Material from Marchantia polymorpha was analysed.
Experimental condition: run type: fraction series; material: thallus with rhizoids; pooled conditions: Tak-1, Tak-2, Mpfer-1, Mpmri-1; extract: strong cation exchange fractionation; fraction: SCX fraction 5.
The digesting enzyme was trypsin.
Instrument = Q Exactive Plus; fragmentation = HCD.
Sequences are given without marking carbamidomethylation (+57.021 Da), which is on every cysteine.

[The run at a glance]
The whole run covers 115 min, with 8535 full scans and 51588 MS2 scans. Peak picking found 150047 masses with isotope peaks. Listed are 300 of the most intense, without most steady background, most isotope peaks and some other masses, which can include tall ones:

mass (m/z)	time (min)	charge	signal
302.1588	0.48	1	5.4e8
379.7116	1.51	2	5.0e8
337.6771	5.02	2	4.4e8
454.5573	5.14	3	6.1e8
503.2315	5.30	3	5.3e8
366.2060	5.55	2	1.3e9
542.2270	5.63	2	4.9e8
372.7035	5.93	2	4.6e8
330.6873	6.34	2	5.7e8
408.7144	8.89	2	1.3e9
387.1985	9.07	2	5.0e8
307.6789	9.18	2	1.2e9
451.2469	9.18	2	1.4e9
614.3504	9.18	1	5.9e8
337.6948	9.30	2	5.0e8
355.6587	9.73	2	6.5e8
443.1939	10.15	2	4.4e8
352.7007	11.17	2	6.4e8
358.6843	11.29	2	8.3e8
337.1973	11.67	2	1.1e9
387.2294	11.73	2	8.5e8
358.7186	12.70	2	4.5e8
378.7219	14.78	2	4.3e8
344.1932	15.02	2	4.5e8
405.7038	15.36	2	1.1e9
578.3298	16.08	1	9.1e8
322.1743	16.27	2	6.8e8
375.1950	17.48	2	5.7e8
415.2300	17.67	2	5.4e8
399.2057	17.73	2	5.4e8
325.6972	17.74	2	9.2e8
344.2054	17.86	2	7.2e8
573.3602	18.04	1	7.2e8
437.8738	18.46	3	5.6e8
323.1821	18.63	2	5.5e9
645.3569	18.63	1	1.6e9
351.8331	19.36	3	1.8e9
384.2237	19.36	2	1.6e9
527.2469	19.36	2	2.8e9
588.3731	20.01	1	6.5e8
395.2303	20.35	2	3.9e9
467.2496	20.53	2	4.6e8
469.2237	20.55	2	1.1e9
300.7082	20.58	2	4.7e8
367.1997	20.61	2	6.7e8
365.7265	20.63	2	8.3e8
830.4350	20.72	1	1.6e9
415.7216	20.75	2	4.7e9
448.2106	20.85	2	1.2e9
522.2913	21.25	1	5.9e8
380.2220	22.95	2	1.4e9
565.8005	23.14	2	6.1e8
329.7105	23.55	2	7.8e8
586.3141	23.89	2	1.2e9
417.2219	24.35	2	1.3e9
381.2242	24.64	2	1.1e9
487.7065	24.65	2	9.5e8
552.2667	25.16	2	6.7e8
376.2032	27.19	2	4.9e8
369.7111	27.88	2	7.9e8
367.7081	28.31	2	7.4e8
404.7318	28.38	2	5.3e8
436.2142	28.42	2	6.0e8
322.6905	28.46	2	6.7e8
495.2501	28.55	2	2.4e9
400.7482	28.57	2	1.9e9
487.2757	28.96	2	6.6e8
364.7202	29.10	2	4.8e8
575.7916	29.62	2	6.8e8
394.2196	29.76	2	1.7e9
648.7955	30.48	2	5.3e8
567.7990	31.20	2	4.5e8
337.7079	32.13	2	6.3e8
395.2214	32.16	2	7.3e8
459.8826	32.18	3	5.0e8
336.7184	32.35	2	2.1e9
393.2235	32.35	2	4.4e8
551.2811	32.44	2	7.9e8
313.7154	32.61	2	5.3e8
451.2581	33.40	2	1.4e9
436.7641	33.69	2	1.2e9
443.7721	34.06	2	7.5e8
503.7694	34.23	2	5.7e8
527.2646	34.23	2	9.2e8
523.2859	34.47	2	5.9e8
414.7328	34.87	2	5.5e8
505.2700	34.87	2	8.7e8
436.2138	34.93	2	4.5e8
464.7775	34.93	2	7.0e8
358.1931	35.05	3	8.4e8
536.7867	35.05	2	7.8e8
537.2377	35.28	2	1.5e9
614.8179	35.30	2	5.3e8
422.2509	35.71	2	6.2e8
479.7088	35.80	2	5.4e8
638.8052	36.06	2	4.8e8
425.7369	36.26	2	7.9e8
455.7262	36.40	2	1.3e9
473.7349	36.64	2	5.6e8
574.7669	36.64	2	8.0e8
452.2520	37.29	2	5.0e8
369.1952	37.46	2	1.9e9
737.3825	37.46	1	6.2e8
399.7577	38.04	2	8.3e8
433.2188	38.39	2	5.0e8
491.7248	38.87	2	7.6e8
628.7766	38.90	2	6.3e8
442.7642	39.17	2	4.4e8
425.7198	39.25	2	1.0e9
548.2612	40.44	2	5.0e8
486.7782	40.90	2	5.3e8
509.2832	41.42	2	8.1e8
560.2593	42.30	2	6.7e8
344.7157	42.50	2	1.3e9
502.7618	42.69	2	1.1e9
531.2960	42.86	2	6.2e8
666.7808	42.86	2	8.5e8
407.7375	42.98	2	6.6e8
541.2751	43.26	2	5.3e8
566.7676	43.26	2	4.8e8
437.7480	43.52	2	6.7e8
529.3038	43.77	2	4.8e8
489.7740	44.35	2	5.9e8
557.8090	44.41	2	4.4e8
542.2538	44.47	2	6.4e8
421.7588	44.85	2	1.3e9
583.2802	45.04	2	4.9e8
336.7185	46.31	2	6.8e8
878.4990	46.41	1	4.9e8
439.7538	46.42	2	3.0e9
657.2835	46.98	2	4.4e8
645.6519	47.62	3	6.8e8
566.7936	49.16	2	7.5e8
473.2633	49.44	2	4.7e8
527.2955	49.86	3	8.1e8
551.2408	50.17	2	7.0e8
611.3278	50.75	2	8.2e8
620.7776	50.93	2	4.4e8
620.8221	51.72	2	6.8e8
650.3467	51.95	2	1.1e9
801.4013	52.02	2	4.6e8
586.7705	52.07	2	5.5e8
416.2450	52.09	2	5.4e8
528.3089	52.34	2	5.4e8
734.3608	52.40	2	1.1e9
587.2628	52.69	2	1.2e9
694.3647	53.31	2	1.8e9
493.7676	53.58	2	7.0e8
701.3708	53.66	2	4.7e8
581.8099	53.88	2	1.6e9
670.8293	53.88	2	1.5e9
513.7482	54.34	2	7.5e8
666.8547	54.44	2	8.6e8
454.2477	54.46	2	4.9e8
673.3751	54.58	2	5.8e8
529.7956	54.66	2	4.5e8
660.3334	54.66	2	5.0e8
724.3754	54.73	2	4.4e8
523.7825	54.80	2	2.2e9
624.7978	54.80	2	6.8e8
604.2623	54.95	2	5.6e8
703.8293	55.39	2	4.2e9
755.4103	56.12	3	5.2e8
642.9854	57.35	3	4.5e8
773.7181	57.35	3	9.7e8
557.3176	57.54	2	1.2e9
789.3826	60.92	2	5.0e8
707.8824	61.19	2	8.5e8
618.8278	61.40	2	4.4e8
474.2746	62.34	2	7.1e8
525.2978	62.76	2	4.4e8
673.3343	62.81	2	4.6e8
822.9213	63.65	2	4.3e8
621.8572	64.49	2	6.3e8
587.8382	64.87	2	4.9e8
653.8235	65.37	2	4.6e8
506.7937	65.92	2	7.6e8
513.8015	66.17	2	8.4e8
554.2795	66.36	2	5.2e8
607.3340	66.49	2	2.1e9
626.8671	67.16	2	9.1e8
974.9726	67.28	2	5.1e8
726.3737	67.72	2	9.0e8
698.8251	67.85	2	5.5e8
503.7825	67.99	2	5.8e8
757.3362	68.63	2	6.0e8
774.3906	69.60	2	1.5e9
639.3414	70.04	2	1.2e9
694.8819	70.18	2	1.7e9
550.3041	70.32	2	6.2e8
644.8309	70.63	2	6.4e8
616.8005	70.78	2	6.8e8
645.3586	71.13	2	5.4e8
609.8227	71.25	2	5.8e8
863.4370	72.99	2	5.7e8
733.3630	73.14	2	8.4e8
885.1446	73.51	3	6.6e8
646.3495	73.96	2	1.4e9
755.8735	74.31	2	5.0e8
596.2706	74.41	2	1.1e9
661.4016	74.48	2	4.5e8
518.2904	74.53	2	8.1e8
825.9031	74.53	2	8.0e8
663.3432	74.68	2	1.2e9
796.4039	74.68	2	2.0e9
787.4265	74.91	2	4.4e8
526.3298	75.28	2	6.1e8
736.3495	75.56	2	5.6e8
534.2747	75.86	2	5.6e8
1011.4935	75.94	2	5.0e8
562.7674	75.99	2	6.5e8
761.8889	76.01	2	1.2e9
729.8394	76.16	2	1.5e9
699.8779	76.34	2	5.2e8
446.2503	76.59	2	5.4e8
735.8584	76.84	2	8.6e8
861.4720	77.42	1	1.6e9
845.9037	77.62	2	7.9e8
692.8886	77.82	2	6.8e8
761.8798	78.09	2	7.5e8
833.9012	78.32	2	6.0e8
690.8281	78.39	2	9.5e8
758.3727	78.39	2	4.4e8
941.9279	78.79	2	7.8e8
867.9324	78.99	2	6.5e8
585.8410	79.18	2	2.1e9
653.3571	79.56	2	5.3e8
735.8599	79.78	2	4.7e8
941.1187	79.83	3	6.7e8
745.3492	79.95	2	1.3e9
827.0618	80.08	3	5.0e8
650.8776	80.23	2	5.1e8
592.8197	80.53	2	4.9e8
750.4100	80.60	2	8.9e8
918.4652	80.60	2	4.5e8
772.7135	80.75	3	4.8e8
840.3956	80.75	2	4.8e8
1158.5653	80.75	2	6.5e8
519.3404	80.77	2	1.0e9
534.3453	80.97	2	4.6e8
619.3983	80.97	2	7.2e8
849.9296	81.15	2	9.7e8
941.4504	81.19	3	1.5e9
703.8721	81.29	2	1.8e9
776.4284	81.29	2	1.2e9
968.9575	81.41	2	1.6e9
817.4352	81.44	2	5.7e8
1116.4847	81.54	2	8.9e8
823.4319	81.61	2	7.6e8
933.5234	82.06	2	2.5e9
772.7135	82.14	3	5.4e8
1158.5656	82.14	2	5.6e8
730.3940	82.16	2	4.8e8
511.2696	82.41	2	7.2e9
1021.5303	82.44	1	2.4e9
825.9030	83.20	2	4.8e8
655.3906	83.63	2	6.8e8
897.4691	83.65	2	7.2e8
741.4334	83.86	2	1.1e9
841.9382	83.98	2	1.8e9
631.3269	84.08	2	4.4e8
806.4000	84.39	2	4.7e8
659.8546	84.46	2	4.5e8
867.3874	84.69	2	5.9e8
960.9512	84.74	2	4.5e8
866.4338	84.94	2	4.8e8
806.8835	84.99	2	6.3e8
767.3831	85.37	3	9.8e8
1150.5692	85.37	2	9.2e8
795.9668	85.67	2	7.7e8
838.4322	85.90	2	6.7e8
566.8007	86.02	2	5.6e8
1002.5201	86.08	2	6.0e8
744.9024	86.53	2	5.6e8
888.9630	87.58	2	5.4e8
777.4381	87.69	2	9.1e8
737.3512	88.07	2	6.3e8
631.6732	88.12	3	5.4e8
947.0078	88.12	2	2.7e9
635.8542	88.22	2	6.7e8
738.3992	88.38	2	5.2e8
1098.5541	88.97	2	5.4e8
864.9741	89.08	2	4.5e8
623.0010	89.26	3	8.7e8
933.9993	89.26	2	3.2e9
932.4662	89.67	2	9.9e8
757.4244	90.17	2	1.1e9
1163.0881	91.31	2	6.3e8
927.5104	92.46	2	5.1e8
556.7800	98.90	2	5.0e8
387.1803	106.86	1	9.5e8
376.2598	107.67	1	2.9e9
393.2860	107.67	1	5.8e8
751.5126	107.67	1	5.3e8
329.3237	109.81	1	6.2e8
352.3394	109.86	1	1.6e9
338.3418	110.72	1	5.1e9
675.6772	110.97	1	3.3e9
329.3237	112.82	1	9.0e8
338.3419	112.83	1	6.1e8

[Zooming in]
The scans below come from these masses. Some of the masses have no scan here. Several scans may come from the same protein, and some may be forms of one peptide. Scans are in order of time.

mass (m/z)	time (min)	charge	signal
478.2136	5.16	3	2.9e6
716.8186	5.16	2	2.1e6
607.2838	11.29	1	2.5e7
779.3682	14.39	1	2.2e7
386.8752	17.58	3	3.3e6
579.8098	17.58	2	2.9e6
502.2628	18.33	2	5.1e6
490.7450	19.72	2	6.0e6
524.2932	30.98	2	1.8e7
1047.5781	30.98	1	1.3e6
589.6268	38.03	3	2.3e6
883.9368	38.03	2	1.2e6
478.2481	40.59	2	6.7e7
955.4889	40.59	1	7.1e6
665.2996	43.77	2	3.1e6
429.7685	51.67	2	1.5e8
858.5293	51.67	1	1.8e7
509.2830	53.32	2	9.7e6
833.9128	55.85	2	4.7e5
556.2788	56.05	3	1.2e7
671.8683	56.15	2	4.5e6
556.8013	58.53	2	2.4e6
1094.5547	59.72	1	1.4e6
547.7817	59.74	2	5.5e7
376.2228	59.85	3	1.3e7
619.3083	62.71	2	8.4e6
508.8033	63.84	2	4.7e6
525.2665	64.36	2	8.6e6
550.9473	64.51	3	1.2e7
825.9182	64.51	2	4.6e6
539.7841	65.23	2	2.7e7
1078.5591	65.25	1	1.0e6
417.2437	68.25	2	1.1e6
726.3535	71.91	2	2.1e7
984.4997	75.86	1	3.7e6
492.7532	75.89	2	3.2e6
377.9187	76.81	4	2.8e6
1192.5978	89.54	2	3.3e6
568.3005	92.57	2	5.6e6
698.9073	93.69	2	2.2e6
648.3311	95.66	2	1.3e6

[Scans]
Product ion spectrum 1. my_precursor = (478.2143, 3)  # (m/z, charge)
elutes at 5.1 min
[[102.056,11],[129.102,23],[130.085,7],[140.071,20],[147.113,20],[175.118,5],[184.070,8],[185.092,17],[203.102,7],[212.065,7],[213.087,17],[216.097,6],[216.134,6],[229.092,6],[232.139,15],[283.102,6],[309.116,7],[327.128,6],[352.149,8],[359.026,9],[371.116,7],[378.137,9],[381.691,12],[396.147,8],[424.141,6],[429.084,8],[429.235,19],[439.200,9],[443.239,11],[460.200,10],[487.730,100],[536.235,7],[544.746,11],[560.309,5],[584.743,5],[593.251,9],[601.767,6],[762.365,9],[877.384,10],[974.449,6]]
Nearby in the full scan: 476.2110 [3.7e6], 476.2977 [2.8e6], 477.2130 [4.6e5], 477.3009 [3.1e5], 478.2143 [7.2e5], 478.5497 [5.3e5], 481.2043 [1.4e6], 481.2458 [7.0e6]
Annotated peaks:
102.056 → a1
129.102 → y1-18
130.085 → y1-17
147.113 → y1
203.102 → a2
213.087 → b2-18
216.097 → TN internal
229.092 → NN internal
327.128 → b3-18
381.691 → y6(2+)
439.200 → y7(2+)
487.730 → y8(2+)
536.235 → y9-17(2+)
544.746 → y9(2+)
560.309 → y4
593.251 → y10-17(2+)
601.767 → y10(2+)
762.365 → y6
877.384 → y7
974.449 → y8
First choice: ETNNPDSDRQEK
Match confidence: very strong

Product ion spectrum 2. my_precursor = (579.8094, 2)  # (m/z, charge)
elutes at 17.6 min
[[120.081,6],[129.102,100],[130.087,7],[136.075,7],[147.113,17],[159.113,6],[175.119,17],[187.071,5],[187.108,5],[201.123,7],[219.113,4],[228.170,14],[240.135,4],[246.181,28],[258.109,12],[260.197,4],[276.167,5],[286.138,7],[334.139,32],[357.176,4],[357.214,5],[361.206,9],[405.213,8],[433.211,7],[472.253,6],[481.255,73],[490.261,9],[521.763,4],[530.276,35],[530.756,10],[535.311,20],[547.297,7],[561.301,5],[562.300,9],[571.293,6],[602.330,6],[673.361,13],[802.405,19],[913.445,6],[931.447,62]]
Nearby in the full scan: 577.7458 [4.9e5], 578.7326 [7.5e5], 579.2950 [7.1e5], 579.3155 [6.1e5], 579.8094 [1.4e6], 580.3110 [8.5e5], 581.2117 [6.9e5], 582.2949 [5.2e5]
Annotated peaks:
175.119 → y1
228.170 → b2
357.176 → ENI internal
357.214 → b3
521.763 → y9-17(2+)
530.276 → y9(2+)
571.293 → parent-17(2+)
602.330 → y5
673.361 → y6
802.405 → y7
931.447 → y8
First choice: VKEEAENIAR
Match confidence: very strong

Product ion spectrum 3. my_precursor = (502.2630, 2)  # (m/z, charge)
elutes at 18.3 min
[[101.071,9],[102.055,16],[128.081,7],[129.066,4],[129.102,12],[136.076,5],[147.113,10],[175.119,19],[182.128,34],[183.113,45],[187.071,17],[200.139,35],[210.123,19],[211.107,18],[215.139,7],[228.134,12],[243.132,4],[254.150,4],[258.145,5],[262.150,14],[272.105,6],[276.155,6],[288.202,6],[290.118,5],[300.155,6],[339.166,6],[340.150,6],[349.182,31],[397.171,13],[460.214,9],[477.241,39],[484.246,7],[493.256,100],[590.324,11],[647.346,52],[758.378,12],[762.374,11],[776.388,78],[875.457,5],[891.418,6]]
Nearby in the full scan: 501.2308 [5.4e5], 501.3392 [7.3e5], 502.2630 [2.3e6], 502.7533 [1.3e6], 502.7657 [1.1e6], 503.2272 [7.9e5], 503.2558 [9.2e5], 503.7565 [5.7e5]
Annotated peaks:
101.071 → a1
102.055 → imm(E)
175.119 → y1
187.071 → EG internal
200.139 → a2
210.123 → b2-18
211.107 → b2-17
228.134 → b2
262.150 → y2
300.155 → EGL internal
339.166 → b3-18
340.150 → b3-17
349.182 → y3
397.171 → b4-17
460.214 → y4-17
477.241 → y4
493.256 → parent-18(2+)
590.324 → y5
647.346 → y6
758.378 → y7-18
776.388 → y7
875.457 → y8
First choice: QVEGLQSSR
Match confidence: very strong

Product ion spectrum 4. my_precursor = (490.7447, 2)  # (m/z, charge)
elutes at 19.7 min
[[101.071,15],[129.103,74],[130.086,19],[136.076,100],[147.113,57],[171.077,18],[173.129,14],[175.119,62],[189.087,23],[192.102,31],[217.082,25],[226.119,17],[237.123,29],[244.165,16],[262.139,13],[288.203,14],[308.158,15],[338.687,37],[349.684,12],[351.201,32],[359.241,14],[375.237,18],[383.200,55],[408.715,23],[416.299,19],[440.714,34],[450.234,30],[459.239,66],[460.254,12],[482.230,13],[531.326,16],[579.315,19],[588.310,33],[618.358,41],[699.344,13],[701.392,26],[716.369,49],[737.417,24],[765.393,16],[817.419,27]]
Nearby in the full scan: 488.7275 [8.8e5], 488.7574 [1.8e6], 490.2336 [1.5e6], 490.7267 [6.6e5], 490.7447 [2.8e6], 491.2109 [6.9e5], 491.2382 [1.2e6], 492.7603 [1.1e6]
Annotated peaks:
101.071 → imm(Q)
136.076 → imm(Y)
175.119 → y1
237.123 → a2
288.203 → y2
349.684 → y6-18(2+)
359.241 → y3
482.230 → parent-17(2+)
588.310 → y5
699.344 → y6-17
716.369 → y6
817.419 → y7
First choice: YTQNDAIR
Match confidence: very strong

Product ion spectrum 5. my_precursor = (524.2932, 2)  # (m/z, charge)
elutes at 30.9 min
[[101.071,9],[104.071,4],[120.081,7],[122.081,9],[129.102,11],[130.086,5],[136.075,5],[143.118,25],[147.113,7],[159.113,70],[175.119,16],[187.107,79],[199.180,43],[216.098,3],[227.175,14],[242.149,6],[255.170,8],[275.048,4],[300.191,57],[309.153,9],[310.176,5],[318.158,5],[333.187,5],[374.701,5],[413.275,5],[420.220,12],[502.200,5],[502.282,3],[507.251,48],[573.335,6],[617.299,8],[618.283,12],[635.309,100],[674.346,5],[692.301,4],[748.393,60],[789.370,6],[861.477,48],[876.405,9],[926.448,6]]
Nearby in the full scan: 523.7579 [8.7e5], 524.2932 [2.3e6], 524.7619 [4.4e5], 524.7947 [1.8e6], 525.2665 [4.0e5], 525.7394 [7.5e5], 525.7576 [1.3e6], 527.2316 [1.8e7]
Annotated peaks:
101.071 → imm(Q)
159.113 → a2
175.119 → y1
187.107 → b2
199.180 → LI-28 internal
216.098 → QS internal
227.175 → LI internal
242.149 → IQ internal
300.191 → b3
309.153 → y6-18(2+)
318.158 → y6(2+)
333.187 → y3
374.701 → y7(2+)
413.275 → b4
420.220 → y4
507.251 → y5
617.299 → y6-18
618.283 → y6-17
635.309 → y6
748.393 → y7
861.477 → y8
First choice: SVLIQSSSAR
Match confidence: very strong

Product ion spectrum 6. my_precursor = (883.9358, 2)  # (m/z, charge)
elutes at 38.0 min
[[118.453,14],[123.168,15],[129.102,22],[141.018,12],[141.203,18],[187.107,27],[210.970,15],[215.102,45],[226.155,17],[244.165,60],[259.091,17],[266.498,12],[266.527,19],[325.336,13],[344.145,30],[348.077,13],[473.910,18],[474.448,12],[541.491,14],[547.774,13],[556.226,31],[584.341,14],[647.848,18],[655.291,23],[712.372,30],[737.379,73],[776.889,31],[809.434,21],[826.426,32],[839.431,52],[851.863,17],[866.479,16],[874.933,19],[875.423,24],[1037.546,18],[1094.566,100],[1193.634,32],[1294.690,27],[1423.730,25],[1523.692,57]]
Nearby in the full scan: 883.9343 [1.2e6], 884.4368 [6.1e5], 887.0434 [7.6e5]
Annotated peaks:
129.102 → y1-18
187.107 → a2
215.102 → b2
226.155 → y2-18
244.165 → y2
259.091 → EE internal
344.145 → b3
556.226 → b5-18
647.848 → y14(2+)
655.291 → b6-18
712.372 → y15(2+)
776.889 → y16(2+)
826.426 → y17(2+)
866.479 → y9
874.933 → parent-18(2+)
875.423 → parent-17(2+)
1037.546 → y11
1094.566 → y12
1193.634 → y13
1294.690 → y14
1423.730 → y15
1523.692 → b16
First choice: DVEETVGGNGPRPSGAPK
Match confidence: very strong

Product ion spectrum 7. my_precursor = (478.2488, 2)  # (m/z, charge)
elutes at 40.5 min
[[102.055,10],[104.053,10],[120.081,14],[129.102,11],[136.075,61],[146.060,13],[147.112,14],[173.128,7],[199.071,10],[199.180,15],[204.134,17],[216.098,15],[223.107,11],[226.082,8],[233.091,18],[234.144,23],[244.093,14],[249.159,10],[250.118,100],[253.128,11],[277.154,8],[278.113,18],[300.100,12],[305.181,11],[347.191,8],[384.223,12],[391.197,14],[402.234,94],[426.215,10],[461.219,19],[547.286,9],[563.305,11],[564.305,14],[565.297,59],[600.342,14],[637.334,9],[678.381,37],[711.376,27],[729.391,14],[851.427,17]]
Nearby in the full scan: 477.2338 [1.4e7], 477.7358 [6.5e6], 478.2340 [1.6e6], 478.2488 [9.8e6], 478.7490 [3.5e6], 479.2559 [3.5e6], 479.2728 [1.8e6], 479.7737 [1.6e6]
Annotated peaks:
129.102 → y1-18
136.075 → imm(Y)
147.112 → y1
204.134 → y2
249.159 → YL-28 internal
250.118 → a2
277.154 → YL internal
278.113 → b2
305.181 → y3
384.223 → y4-18
391.197 → b3
402.234 → y4
547.286 → y5-18
565.297 → y5
678.381 → y6
First choice: NYLYPTGK
Match confidence: very strong

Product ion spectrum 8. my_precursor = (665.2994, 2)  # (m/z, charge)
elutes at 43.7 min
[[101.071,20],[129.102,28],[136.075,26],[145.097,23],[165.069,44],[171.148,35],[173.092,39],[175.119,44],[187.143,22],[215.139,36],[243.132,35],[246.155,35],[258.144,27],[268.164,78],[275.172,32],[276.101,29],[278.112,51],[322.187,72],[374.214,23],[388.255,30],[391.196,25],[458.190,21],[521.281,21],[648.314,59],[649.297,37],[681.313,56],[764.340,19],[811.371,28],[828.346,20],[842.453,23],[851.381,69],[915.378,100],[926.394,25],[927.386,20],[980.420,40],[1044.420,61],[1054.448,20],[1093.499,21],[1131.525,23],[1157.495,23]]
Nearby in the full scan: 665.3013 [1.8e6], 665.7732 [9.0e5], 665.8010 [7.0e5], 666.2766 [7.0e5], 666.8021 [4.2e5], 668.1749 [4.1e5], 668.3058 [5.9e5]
Annotated peaks:
101.071 → imm(Q)
145.097 → a2
173.092 → b2
175.119 → y1
187.143 → TL-28 internal
215.139 → TL internal
243.132 → LE internal
246.155 → y2
268.164 → b3-18
374.214 → y3
458.190 → y7(2+)
521.281 → y4
681.313 → y5
828.346 → y6
851.381 → y7-64
915.378 → y7
980.420 → y8-64
1044.420 → y8
1093.499 → y9-64
1157.495 → y9
First choice: ATLESM[Oxidation]CFQAR
Match confidence: very strong

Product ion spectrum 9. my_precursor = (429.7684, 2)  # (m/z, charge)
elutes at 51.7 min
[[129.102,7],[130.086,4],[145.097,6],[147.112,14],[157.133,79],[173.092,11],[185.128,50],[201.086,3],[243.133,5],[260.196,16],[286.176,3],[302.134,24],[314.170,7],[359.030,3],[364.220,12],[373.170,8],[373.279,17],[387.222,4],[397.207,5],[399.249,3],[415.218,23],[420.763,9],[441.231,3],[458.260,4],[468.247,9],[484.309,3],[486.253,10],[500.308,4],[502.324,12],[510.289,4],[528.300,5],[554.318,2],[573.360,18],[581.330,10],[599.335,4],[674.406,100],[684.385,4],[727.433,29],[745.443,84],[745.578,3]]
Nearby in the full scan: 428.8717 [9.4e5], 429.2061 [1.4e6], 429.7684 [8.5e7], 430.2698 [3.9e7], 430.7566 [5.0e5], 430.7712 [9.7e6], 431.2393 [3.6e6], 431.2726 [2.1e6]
Annotated peaks:
129.102 → y1-18
130.086 → y1-17
145.097 → AT-28 internal
147.112 → y1
157.133 → a2
173.092 → AT internal
185.128 → b2
201.086 → AE internal
243.133 → EL internal
260.196 → y2
286.176 → b3
302.134 → TAE internal
314.170 → AEL internal
364.220 → y7-18(2+)
373.170 → ATAE internal
373.279 → y3
415.218 → TAEL internal
420.763 → parent-18(2+)
458.260 → a5
468.247 → b5-18
484.309 → y4-18
486.253 → b5
502.324 → y4
573.360 → y5
581.330 → b6-18
599.335 → b6
674.406 → y6
727.433 → y7-18
745.443 → y7
First choice: IATAELLK
Match confidence: very strong

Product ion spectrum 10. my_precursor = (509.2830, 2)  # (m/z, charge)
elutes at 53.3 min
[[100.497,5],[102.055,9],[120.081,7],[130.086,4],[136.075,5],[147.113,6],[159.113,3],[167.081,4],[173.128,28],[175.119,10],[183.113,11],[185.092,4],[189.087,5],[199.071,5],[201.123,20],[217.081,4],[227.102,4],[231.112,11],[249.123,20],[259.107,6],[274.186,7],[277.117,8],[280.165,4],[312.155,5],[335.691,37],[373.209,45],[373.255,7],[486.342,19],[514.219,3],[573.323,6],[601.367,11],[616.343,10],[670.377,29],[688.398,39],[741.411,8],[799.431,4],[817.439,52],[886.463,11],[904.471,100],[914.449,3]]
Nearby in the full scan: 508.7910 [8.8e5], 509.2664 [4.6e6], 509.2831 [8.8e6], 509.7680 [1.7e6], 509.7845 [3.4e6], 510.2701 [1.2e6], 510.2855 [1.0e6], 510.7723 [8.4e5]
Annotated peaks:
102.055 → imm(E)
173.128 → a2
175.119 → y1
183.113 → b2-18
189.087 → SE-28 internal
199.071 → SE-18 internal
201.123 → b2
217.081 → SE internal
274.186 → y2
312.155 → b3-18
373.255 → y3
486.342 → y4
514.219 → b5-18
601.367 → y5
688.398 → y6
799.431 → y7-18
817.439 → y7
886.463 → y8-18
904.471 → y8
First choice: ISESDLVVR
Match confidence: very strong
Further peaks fit a co-eluting peptide: EFAPSIPEK/2 at m/z 509.27, with y1 147.113, b2 277.117, y3 373.209, y5 573.323, y6 670.377, y7 741.411

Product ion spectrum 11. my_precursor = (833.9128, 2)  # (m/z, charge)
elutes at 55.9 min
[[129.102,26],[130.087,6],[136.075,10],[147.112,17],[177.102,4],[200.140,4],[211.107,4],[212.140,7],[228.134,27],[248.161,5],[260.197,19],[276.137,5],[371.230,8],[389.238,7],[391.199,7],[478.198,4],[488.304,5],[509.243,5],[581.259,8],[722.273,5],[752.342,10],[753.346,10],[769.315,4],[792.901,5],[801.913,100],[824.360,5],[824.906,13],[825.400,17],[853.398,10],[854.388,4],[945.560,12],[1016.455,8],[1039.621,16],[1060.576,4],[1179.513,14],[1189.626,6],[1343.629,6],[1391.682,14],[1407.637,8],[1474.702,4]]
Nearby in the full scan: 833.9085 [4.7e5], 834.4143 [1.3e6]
Annotated peaks:
129.102 → y1-18
130.087 → y1-17
147.112 → y1
212.140 → b2-64
260.197 → y2
276.137 → b2
371.230 → y3-18
389.238 → y3
478.198 → b4
488.304 → y4
581.259 → b11-18(2+)
722.273 → b6
752.342 → b14-17(2+)
801.913 → parent-64(2+)
824.906 → parent-18(2+)
825.400 → parent-17(2+)
945.560 → y9
1016.455 → b10-64
1060.576 → y10
1179.513 → b11
1189.626 → y11
1343.629 → b13-64
1391.682 → y13
1407.637 → b13
First choice: KM[Oxidation]SDEDIGTSVVELK
Match confidence: very strong

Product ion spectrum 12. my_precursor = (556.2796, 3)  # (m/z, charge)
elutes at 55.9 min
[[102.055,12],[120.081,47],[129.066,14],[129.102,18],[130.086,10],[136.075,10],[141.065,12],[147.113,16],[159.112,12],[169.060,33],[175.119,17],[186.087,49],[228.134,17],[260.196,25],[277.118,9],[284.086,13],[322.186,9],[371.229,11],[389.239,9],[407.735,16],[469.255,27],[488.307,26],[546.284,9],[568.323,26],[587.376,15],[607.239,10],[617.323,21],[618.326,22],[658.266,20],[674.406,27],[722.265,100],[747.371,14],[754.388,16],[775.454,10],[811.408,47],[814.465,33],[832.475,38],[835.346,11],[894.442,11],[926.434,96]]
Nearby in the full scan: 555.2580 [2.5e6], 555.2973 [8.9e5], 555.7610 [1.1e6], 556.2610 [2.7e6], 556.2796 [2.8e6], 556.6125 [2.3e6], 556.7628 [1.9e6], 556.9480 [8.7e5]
Same neutral mass as scan 11, at another charge and at about the same time. Shared peaks include that scan's b6, y1, y2, y3 and y4.
Annotated peaks:
102.055 → imm(E)
129.102 → y1-18
130.086 → y1-17
147.113 → y1
260.196 → y2
371.229 → y3-18
389.239 → y3
407.735 → y8-18(2+)
488.307 → y4
587.376 → y5
607.239 → b5
658.266 → b6-64
674.406 → y6
722.265 → b6
775.454 → y7
814.465 → y8-18
832.475 → y8
835.346 → b7
First choice: KM[Oxidation]SDEDIGTSVVELK
Match confidence: very strong
Further peaks fit a co-eluting peptide: GQDGGEVFFR/2 at m/z 556.26, with y1 175.119, b2 186.087, y2 322.186, y3 469.255, y4 568.323, y6 754.388, y7 811.408, y8 926.434

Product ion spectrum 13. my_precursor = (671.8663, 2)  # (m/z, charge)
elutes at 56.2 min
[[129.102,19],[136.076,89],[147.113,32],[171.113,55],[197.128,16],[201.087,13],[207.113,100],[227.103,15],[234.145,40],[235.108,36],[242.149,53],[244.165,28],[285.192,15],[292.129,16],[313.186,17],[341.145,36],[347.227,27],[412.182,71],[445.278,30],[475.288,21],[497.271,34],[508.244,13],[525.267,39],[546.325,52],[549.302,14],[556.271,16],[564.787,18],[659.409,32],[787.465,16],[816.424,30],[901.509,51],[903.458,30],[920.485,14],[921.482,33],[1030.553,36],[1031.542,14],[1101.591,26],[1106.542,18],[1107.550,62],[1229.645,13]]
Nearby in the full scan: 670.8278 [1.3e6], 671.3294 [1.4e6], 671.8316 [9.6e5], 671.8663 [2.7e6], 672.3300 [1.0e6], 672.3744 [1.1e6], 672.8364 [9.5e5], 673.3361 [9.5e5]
Annotated peaks:
129.102 → y1-18
147.113 → y1
171.113 → b2
234.145 → y2
242.149 → b3
285.192 → a4
313.186 → b4
347.227 → y3
475.288 → y4
546.325 → y5
556.271 → b6
659.409 → y6
787.465 → y7
901.509 → y8
1030.553 → y9
1101.591 → y10
1229.645 → y12
First choice: LGAAENQIAQLSK
Match confidence: strong

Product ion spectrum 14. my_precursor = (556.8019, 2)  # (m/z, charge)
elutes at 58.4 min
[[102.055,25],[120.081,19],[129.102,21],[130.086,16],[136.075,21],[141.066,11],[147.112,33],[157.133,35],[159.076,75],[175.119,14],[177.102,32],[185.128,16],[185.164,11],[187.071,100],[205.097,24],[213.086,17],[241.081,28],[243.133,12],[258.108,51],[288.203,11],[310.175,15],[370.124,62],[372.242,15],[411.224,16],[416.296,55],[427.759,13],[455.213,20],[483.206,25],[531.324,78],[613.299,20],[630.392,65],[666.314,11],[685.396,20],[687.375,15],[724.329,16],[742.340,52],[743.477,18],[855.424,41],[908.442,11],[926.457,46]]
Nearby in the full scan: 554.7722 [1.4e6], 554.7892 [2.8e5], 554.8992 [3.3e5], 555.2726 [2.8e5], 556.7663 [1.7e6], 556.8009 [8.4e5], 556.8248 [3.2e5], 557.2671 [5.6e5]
Annotated peaks:
102.055 → imm(E)
129.102 → y1-18
130.086 → y1-17
147.112 → y1
213.086 → a2
241.081 → b2
370.124 → b3
372.242 → y6(2+)
416.296 → y3
427.759 → y7-18(2+)
455.213 → a4
483.206 → b4
531.324 → y4
630.392 → y5
743.477 → y6
First choice: [Gln->pyro-Glu]-QEELVDIRK
Match confidence: very strong

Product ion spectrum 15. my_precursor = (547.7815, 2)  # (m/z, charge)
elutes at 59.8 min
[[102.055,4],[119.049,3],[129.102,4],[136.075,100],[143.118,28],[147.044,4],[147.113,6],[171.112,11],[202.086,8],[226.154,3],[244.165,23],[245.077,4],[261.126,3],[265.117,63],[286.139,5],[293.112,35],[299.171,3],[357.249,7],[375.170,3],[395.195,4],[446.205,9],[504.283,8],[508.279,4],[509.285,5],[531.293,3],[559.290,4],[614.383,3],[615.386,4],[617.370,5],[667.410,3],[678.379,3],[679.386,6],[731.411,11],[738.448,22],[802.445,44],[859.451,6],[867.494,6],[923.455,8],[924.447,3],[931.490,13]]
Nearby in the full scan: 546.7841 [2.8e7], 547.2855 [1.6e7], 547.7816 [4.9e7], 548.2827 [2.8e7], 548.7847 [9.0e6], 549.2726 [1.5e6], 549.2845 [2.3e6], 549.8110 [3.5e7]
Annotated peaks:
102.055 → imm(E)
129.102 → y1-18
136.075 → imm(Y)
147.113 → y1
226.154 → y2-18
244.165 → y2
261.126 → LM[Oxidation] internal
265.117 → a2
293.112 → b2
299.171 → ANL internal
357.249 → y3
375.170 → NLM[Oxidation] internal
446.205 → ANLM[Oxidation] internal
504.283 → y4
617.370 → y5
667.410 → y6-64
731.411 → y6
738.448 → y7-64
802.445 → y7
867.494 → y8-64
931.490 → y8
First choice: YEANLM[Oxidation]LPK
Match confidence: very strong

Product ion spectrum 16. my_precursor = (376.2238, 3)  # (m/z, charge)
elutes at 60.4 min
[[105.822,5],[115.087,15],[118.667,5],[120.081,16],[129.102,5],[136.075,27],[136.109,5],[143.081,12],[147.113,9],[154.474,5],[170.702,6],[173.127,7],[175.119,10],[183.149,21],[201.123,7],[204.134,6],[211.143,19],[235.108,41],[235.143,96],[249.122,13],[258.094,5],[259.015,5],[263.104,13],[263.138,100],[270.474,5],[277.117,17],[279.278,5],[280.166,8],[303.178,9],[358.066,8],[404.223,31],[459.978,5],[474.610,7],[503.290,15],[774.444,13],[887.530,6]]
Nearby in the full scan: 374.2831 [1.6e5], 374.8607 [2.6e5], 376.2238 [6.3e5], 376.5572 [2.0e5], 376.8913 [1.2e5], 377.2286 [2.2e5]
Annotated peaks:
115.087 → a2
143.081 → b2
175.119 → y1
303.178 → y2
404.223 → y3
503.290 → y4
774.444 → y7
887.530 → y8
First choice: AAPLSLAVTQR
Match confidence: very strong

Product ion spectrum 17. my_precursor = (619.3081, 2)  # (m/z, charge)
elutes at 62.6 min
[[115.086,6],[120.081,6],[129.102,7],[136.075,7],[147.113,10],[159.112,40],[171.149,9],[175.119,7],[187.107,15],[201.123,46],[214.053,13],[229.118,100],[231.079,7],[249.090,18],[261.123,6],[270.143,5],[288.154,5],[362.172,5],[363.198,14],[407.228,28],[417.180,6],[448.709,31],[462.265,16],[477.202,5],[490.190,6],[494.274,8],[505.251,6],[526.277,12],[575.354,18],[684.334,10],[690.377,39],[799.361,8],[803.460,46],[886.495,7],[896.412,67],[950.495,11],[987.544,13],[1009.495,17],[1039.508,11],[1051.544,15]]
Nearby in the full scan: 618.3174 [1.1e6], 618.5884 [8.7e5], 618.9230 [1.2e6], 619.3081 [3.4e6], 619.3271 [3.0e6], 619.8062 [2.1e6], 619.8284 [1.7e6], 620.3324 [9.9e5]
Annotated peaks:
129.102 → y1-18
136.075 → imm(Y)
147.113 → y1
201.123 → a2
229.118 → b2
261.123 → YP internal
407.228 → y3
448.709 → y7(2+)
490.190 → PDNY internal
505.251 → y8(2+)
684.334 → y5
799.361 → y6
896.412 → y7
1009.495 → y8
First choice: VELPDNYPYK
Match confidence: very strong

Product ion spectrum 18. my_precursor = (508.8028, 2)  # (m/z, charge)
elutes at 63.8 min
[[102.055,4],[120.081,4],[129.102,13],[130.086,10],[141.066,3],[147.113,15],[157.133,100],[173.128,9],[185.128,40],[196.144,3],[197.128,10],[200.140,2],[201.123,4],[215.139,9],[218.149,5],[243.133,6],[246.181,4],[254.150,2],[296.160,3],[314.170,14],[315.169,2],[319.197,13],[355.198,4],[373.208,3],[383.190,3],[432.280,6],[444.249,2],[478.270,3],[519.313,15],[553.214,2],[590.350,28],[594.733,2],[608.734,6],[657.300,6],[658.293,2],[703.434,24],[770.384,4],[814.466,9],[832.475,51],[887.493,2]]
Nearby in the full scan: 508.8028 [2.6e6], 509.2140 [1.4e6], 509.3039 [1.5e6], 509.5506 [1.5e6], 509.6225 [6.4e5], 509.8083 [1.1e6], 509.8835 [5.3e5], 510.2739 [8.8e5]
Annotated peaks:
102.055 → imm(E)
129.102 → y1-18
130.086 → y1-17
147.113 → y1
157.133 → a2
185.128 → b2
197.128 → LT-18 internal
200.140 → y2-18
201.123 → y2-17
215.139 → LT internal
218.149 → y2
243.133 → IE internal
296.160 → b3-18
314.170 → b3
319.197 → y3
373.208 → ASLT internal
432.280 → y4
519.313 → y5
590.350 → y6
703.434 → y7
814.466 → y8-18
832.475 → y8
First choice: AIEIASLTAK
Match confidence: very strong

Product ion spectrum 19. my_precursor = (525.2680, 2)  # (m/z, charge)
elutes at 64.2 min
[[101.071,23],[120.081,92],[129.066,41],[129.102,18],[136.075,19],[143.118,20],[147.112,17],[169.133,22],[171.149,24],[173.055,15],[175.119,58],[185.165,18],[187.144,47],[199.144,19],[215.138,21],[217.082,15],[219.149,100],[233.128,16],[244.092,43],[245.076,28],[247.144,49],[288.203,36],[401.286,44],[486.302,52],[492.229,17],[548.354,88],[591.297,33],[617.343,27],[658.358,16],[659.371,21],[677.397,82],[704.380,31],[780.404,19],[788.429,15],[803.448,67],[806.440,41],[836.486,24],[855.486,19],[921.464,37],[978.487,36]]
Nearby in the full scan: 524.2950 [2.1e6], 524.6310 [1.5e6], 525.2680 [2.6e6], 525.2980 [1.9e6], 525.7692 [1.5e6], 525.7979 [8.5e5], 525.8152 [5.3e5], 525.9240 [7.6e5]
Annotated peaks:
101.071 → a2
120.081 → imm(F)
129.066 → b2
173.055 → GD internal
175.119 → y1
217.082 → DE-28 internal
244.092 → b3
245.076 → DE internal
288.203 → y2
401.286 → y3
548.354 → y4
677.397 → y5
788.429 → y6-18
806.440 → y6
921.464 → y7
978.487 → y8
First choice: AGDEEFLLR
Match confidence: very strong
Further peaks fit a co-eluting peptide: FVVIVDETK/2 at m/z 525.30, with y1 147.112, b2 247.144, y4 492.229, y5 591.297, y6 704.380, y7 803.448

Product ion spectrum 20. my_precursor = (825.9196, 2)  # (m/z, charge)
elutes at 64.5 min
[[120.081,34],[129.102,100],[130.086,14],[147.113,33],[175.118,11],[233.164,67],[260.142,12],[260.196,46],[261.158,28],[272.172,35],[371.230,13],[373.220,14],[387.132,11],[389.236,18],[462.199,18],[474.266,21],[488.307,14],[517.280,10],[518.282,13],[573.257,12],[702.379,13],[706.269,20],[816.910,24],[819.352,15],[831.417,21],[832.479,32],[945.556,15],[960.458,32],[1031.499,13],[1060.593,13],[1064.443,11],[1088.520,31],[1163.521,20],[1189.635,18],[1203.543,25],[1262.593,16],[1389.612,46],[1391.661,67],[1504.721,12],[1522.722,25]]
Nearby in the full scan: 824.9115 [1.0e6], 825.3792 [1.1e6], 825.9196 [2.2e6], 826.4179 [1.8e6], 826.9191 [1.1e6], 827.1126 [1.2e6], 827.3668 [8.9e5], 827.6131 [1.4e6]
Relative to scan 11, the neutral mass is about 15.99 Da lighter. The peaks in common include scan 11's y1, y2, y3, y4, y9, y10 and y11. Moved by the same mass: scan 11's b4 to 462.199, b11 to 1163.521.
Annotated peaks:
129.102 → y1-18
130.086 → y1-17
147.113 → y1
260.142 → b2
260.196 → y2
371.230 → y3-18
389.236 → y3
462.199 → b4
488.307 → y4
573.257 → b11-18(2+)
706.269 → b6
816.910 → parent-18(2+)
819.352 → b7
832.479 → y8
945.556 → y9
1060.593 → y10
1064.443 → b10
1163.521 → b11
1189.635 → y11
1262.593 → b12
1504.721 → b14
1522.722 → y14
First choice: KMSDEDIGTSVVELK
Match confidence: very strong
Further peaks fit a co-eluting peptide: IFGEDGAEEEVTTPR/2 at m/z 825.39, with y1 175.118, b2 261.158, y2 272.172, y3 373.220, y4 474.266, y6 702.379, y7 831.417, y8 960.458, y9 1031.499, y10 1088.520, y11 1203.543, y13 1389.612

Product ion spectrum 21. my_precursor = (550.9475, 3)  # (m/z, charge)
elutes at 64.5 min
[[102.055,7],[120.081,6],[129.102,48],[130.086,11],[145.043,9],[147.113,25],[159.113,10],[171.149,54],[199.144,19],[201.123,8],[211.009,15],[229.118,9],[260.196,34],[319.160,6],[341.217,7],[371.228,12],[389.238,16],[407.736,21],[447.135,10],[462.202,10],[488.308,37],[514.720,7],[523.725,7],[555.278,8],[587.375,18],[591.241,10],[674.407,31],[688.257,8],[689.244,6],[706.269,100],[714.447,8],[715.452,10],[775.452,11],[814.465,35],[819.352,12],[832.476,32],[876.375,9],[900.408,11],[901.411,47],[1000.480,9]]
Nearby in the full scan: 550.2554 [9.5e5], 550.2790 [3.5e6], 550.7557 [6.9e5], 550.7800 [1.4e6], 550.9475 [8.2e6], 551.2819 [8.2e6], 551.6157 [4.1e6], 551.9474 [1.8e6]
The same neutral mass as scan 20, in a different charge state and at about the same time. Recurring here: scan 20's b4, b6, b7, y1, y2, y3, y4 and y8.
Annotated peaks:
102.055 → imm(E)
129.102 → y1-18
130.086 → y1-17
147.113 → y1
171.149 → VV-28 internal
199.144 → VV internal
201.123 → DI-28 internal
229.118 → DI internal
260.196 → y2
371.228 → y3-18
389.238 → y3
407.736 → y8-18(2+)
447.135 → SDED internal
462.202 → b4
488.308 → y4
523.725 → b10-18(2+)
587.375 → y5
591.241 → b5
674.407 → y6
688.257 → b6-18
689.244 → b6-17
706.269 → b6
775.452 → y7
814.465 → y8-18
819.352 → b7
832.476 → y8
876.375 → b8
First choice: KMSDEDIGTSVVELK
Match confidence: very strong

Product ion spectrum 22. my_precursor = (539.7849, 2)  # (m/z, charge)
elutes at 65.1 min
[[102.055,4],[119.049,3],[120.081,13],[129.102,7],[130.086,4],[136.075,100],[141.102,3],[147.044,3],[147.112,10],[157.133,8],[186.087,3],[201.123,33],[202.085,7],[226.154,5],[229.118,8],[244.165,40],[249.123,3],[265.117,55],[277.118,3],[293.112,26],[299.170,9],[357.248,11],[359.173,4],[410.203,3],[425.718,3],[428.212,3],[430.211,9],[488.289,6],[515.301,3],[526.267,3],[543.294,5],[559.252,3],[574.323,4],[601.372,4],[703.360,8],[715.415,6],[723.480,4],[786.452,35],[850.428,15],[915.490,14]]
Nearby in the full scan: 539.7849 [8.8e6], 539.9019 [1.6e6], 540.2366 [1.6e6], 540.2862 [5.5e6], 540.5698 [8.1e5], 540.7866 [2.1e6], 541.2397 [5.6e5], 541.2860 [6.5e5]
Against scan 15, the neutral mass is about 15.99 Da lighter. Recurring here: that scan's b2, y1, y2 and y3. Moved by the same mass: that scan's y4 to 488.289, y5 to 601.372, y6 to 715.415, y7 to 786.452, y8 to 915.490.
Annotated peaks:
102.055 → imm(E)
129.102 → y1-18
130.086 → y1-17
136.075 → imm(Y)
147.112 → y1
186.087 → AN internal
226.154 → y2-18
244.165 → y2
265.117 → a2
293.112 → b2
299.170 → ANL internal
357.248 → y3
359.173 → NLM internal
428.212 → EANL internal
430.211 → ANLM internal
488.289 → y4
601.372 → y5
715.415 → y6
786.452 → y7
915.490 → y8
First choice: YEANLMLPK
Match confidence: very strong

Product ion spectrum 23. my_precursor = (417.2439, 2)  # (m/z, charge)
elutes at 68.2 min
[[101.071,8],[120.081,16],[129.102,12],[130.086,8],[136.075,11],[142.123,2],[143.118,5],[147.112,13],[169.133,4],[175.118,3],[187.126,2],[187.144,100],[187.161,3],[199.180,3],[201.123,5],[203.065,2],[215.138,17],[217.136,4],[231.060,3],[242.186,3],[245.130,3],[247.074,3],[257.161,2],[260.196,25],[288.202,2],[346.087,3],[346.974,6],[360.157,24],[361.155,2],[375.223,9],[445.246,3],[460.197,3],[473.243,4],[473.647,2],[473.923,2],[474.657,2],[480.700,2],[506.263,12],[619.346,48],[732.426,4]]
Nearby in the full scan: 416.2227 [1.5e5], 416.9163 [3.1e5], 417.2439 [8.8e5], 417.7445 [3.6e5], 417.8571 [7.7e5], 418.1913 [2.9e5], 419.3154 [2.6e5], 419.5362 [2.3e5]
Annotated peaks:
129.102 → y1-18
130.086 → y1-17
147.112 → y1
187.144 → a2
215.138 → b2
217.136 → LM-28 internal
242.186 → y2-18
245.130 → LM internal
247.074 → MD internal
260.196 → y2
360.157 → LMD internal
375.223 → y3
473.243 → LLMD internal
506.263 → y4
619.346 → y5
732.426 → y6
First choice: TLLMDLK
Match confidence: very strong

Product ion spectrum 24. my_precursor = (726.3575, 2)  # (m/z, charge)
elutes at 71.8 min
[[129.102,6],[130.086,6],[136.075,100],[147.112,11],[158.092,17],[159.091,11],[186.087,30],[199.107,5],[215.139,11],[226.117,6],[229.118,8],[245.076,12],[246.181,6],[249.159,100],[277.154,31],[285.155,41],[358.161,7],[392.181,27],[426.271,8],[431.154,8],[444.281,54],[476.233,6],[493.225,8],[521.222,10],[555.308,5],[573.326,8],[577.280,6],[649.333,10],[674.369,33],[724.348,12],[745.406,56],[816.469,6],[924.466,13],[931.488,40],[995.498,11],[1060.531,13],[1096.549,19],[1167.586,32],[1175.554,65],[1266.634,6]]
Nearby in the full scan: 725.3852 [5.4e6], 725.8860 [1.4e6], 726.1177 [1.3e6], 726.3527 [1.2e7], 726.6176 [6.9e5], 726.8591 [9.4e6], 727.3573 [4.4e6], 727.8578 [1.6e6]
Annotated peaks:
129.102 → y1-18
130.086 → y1-17
136.075 → imm(Y)
147.112 → y1
159.091 → imm(W)
199.107 → PT internal
229.118 → LD internal
245.076 → DE internal
246.181 → y2
249.159 → a2
277.154 → b2
358.161 → LDE internal
392.181 → b3
426.271 → y4-18
431.154 → DEW internal
444.281 → y4
493.225 → a4
521.222 → b4
555.308 → y5-18
573.326 → y5
674.369 → y6
745.406 → y7
931.488 → y8
1060.531 → y9
1175.554 → y10
First choice: YLDEWATEPTVK
Match confidence: very strong
Further peaks fit a co-eluting peptide: NAVATASIFTAEEK/2 at m/z 726.37, with b2 186.087, b3 285.155, y4 476.233, y5 577.280, y6 724.348, y8 924.466, y9 995.498, y10 1096.549, y11 1167.586

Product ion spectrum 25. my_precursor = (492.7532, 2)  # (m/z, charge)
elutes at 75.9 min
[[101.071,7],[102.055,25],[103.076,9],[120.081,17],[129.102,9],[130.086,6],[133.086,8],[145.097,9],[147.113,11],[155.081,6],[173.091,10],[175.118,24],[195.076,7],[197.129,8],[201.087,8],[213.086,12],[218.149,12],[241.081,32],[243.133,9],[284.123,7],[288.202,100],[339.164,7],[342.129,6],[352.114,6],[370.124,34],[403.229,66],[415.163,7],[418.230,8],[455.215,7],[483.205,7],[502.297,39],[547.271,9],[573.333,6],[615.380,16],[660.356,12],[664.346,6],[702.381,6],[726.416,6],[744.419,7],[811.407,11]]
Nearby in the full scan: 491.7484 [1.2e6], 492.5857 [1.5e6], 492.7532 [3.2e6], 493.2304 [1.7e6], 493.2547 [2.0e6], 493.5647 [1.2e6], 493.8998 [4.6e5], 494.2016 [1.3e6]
Compared with scan 14, this peptide measures about 128.10 Da lighter. The peaks in common include that scan's b2, b3 and b4. Moved by the same mass: that scan's y3 to 288.202 (y2 here), y4 to 403.229 (y3 here), y5 to 502.297 (y4 here), y6 to 615.380 (y5 here).
Annotated peaks:
101.071 → imm(Q)
102.055 → imm(E)
175.118 → y1
213.086 → a2
241.081 → b2
243.133 → EL internal
288.202 → y2
342.129 → a3
352.114 → b3-18
370.124 → b3
403.229 → y3
455.215 → a4
483.205 → b4
502.297 → y4
615.380 → y5
726.416 → y6-18
744.419 → y6
First choice: [Gln->pyro-Glu]-QEELVDIR
Match confidence: very strong

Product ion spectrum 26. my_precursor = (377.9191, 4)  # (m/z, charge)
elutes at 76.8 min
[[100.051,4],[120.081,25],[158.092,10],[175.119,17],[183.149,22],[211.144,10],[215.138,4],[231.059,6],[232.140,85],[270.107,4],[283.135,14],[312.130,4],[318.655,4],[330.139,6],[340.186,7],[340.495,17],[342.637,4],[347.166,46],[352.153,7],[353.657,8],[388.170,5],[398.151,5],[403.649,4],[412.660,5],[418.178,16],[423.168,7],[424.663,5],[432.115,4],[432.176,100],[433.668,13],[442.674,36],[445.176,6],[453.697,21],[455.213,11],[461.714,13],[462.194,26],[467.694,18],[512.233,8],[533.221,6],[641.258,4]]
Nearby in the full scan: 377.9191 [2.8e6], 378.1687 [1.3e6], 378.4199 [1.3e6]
Annotated peaks: no assignments
First choice: unassigned

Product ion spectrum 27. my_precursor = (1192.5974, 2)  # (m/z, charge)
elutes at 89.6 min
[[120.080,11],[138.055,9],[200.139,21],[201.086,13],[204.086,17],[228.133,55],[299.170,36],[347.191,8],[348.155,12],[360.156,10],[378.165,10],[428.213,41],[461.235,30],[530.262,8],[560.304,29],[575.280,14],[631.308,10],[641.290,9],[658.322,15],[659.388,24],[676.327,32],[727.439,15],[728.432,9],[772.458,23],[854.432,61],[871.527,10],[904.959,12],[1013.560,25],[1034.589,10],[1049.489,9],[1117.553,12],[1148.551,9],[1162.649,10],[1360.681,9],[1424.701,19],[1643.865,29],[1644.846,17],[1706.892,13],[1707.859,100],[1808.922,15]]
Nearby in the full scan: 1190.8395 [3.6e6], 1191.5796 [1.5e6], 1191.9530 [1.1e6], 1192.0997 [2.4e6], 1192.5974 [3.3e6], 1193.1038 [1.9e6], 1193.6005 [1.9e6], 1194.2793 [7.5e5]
Annotated peaks: no assignments
First choice: none found

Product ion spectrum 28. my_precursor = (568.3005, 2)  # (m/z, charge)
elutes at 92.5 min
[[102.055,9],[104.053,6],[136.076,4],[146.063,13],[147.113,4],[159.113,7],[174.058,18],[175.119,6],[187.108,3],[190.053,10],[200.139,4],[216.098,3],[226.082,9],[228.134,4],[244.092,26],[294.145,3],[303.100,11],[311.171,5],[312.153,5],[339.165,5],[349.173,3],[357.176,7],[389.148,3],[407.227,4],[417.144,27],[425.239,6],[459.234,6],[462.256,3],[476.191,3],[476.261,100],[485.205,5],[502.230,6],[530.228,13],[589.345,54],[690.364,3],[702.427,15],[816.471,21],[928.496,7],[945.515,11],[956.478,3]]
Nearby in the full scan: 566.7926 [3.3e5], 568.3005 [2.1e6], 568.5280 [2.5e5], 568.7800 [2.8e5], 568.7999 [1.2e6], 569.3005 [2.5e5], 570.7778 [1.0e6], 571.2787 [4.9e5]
Annotated peaks: no assignments
First choice: not identified

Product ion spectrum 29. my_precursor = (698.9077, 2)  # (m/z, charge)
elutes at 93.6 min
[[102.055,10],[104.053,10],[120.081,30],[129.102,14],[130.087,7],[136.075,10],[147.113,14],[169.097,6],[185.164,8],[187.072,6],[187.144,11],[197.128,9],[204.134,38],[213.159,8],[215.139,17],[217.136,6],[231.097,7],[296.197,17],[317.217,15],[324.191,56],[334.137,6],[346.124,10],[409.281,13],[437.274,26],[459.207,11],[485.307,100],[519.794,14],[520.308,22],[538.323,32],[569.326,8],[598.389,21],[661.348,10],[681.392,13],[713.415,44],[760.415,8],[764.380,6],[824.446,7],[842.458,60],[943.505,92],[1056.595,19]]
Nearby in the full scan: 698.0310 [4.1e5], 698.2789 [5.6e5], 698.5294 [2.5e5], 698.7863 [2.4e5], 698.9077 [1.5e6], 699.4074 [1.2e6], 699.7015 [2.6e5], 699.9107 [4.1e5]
Annotated peaks:
102.055 → imm(E)
129.102 → y1-18
130.087 → y1-17
147.113 → y1
169.097 → PA internal
185.164 → IV-28 internal
187.144 → LT-28 internal
197.128 → LT-18 internal
204.134 → y2
213.159 → IV internal
215.139 → LT internal
231.097 → TE internal
317.217 → y3
324.191 → b3-17
346.124 → TED internal
437.274 → b4-17
459.207 → LTED internal
485.307 → y5
519.794 → y10-18(2+)
538.323 → b5-17
569.326 → y11-18(2+)
598.389 → y6
713.415 → y7
824.446 → y8-18
842.458 → y8
943.505 → y9
1056.595 → y10
First choice: QIVLTEDIPALGK
Match confidence: very strong

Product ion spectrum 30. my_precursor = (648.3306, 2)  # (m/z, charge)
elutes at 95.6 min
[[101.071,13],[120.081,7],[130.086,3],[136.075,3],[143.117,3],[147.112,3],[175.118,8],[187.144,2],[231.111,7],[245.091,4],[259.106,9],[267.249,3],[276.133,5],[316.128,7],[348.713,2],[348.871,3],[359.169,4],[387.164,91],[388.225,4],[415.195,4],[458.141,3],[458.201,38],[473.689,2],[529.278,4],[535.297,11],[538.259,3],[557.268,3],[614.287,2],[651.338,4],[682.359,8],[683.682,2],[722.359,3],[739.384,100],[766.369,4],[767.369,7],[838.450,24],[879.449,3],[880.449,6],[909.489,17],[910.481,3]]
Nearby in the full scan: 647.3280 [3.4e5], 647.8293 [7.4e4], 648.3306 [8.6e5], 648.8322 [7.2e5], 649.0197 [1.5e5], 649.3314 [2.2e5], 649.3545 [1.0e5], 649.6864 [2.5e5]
Annotated peaks:
101.071 → imm(Q)
120.081 → imm(F)
175.118 → y1
231.111 → a2
259.106 → b2
276.133 → FQ internal
359.169 → a3
387.164 → b3
388.225 → y3
458.201 → b4
535.297 → y4
557.268 → b5
614.287 → b6
682.359 → y5
722.359 → y6-17
739.384 → y6
838.450 → y7
909.489 → y8
First choice: [Gln->pyro-Glu]-QFQAVGFFNVR
Match confidence: very strong

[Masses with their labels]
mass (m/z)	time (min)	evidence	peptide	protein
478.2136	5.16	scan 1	ETNNPDSDRQEK	Protein CHUP1, chloroplastic (A0A176WMQ7)
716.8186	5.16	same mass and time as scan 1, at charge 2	ETNNPDSDRQEK	Protein CHUP1, chloroplastic (A0A176WMQ7)
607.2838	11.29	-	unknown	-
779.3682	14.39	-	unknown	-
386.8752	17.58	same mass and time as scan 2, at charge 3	VKEEAENIAR	Large ribosomal subunit protein bL9c (A0A176VQT9)
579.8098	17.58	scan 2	VKEEAENIAR	Large ribosomal subunit protein bL9c (A0A176VQT9)
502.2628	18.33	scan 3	QVEGLQSSR	Protein CHUP1, chloroplastic (A0A176WMQ7)
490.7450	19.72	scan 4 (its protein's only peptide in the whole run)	YTQNDAIR	Delta(24)-sterol reductase (A0A176VNP9) (rests on one peptide)
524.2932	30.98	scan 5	SVLIQSSSAR	3-hydroxyisobutyryl-CoA hydrolase (A0A176WP46)
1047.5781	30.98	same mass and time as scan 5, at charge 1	SVLIQSSSAR	3-hydroxyisobutyryl-CoA hydrolase (A0A176WP46)
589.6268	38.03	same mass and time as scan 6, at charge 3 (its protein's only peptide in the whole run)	DVEETVGGNGPRPSGAPK	Myb-like domain-containing protein (A0A176WA73) (rests on one peptide)
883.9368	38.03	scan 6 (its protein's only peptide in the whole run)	DVEETVGGNGPRPSGAPK	Myb-like domain-containing protein (A0A176WA73) (rests on one peptide)
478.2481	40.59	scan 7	NYLYPTGK	Large ribosomal subunit protein bL9c (A0A176VQT9)
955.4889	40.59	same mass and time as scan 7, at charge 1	NYLYPTGK	Large ribosomal subunit protein bL9c (A0A176VQT9)
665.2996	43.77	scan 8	ATLESM[Oxidation]CFQAR	glycerol kinase (A0A176VPF7)
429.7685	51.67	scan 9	IATAELLK	Large ribosomal subunit protein bL9c (A0A176VQT9)
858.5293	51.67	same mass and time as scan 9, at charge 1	IATAELLK	Large ribosomal subunit protein bL9c (A0A176VQT9)
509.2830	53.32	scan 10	ISESDLVVR	Protein CHUP1, chloroplastic (A0A176WMQ7)
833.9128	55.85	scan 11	KM[Oxidation]SDEDIGTSVVELK	Large ribosomal subunit protein uL29c (A0A176WH53)
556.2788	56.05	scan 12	KM[Oxidation]SDEDIGTSVVELK	Large ribosomal subunit protein uL29c (A0A176WH53)
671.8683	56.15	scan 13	LGAAENQIAQLSK	Protein CHUP1, chloroplastic (A0A176WMQ7)
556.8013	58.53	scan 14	[Gln->pyro-Glu]-QEELVDIRK	Large ribosomal subunit protein uL29c (A0A176WH53)
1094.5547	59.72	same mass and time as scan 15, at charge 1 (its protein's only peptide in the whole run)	YEANLM[Oxidation]LPK	Dirigent protein (A0AAF6BR28) (rests on one peptide)
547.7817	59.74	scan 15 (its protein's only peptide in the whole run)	YEANLM[Oxidation]LPK	Dirigent protein (A0AAF6BR28) (rests on one peptide)
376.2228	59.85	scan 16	AAPLSLAVTQR	3-hydroxyisobutyryl-CoA hydrolase (A0A176WP46)
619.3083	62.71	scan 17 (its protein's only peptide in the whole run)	VELPDNYPYK	E2 ubiquitin-conjugating enzyme (A0AAF6BDX6) (rests on one peptide)
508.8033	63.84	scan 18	AIEIASLTAK	Protein CHUP1, chloroplastic (A0A176WMQ7)
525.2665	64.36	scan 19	AGDEEFLLR	glycerol kinase (A0A176VPF7)
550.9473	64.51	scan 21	KMSDEDIGTSVVELK	Large ribosomal subunit protein uL29c (A0A176WH53)
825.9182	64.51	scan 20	KMSDEDIGTSVVELK	Large ribosomal subunit protein uL29c (A0A176WH53)
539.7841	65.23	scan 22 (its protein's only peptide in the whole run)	YEANLMLPK	Dirigent protein (A0AAF6BR28) (rests on one peptide)
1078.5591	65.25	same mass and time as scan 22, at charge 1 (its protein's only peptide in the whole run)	YEANLMLPK	Dirigent protein (A0AAF6BR28) (rests on one peptide)
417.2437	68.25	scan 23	TLLMDLK	glycerol kinase (A0A176VPF7)
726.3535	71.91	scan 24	YLDEWATEPTVK	3-hydroxyisobutyryl-CoA hydrolase (A0A176WP46)
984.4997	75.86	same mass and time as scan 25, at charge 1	[Gln->pyro-Glu]-QEELVDIR	Large ribosomal subunit protein uL29c (A0A176WH53)
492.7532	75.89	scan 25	[Gln->pyro-Glu]-QEELVDIR	Large ribosomal subunit protein uL29c (A0A176WH53)
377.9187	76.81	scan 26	unknown	-
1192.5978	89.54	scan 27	unknown	-
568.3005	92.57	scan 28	unknown	-
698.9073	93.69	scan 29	QIVLTEDIPALGK	Large ribosomal subunit protein bL9c (A0A176VQT9)
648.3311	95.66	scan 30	[Gln->pyro-Glu]-QFQAVGFFNVR	Large ribosomal subunit protein bL9c (A0A176VQT9)

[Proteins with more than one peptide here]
- Scans 1, 3, 10, 13 and 18: 5 peptides of Protein CHUP1, chloroplastic (AXG93_1593s1130, A0A176WMQ7). These scans cover residues 26-37, 233-242, 382-403 and 421-429 of its 1056 residues.
- Scans 2, 7, 9, 29 and 30: 5 peptides of Large ribosomal subunit protein bL9c (AXG93_620s1260, A0A176VQT9). These scans cover residues 60-72, 86-93, 96-103 and 119-139 of its 206 residues.
- Scans 5, 16 and 24: 3 peptides of 3-hydroxyisobutyryl-CoA hydrolase (AXG93_1587s1180, A0A176WP46). These scans cover residues 49-70 and 291-301 of its 384 residues.
- Scans 8, 19 and 23: 3 peptides of glycerol kinase (AXG93_3271s1040, A0A176VPF7). These scans cover residues 196-202, 386-396 and 412-420 of its 573 residues.
- Scans 11, 12, 14, 20, 21 and 25: 3 peptides of Large ribosomal subunit protein uL29c (AXG93_4485s1200, A0A176WH53). These scans cover residues 60-82 of its 157 residues.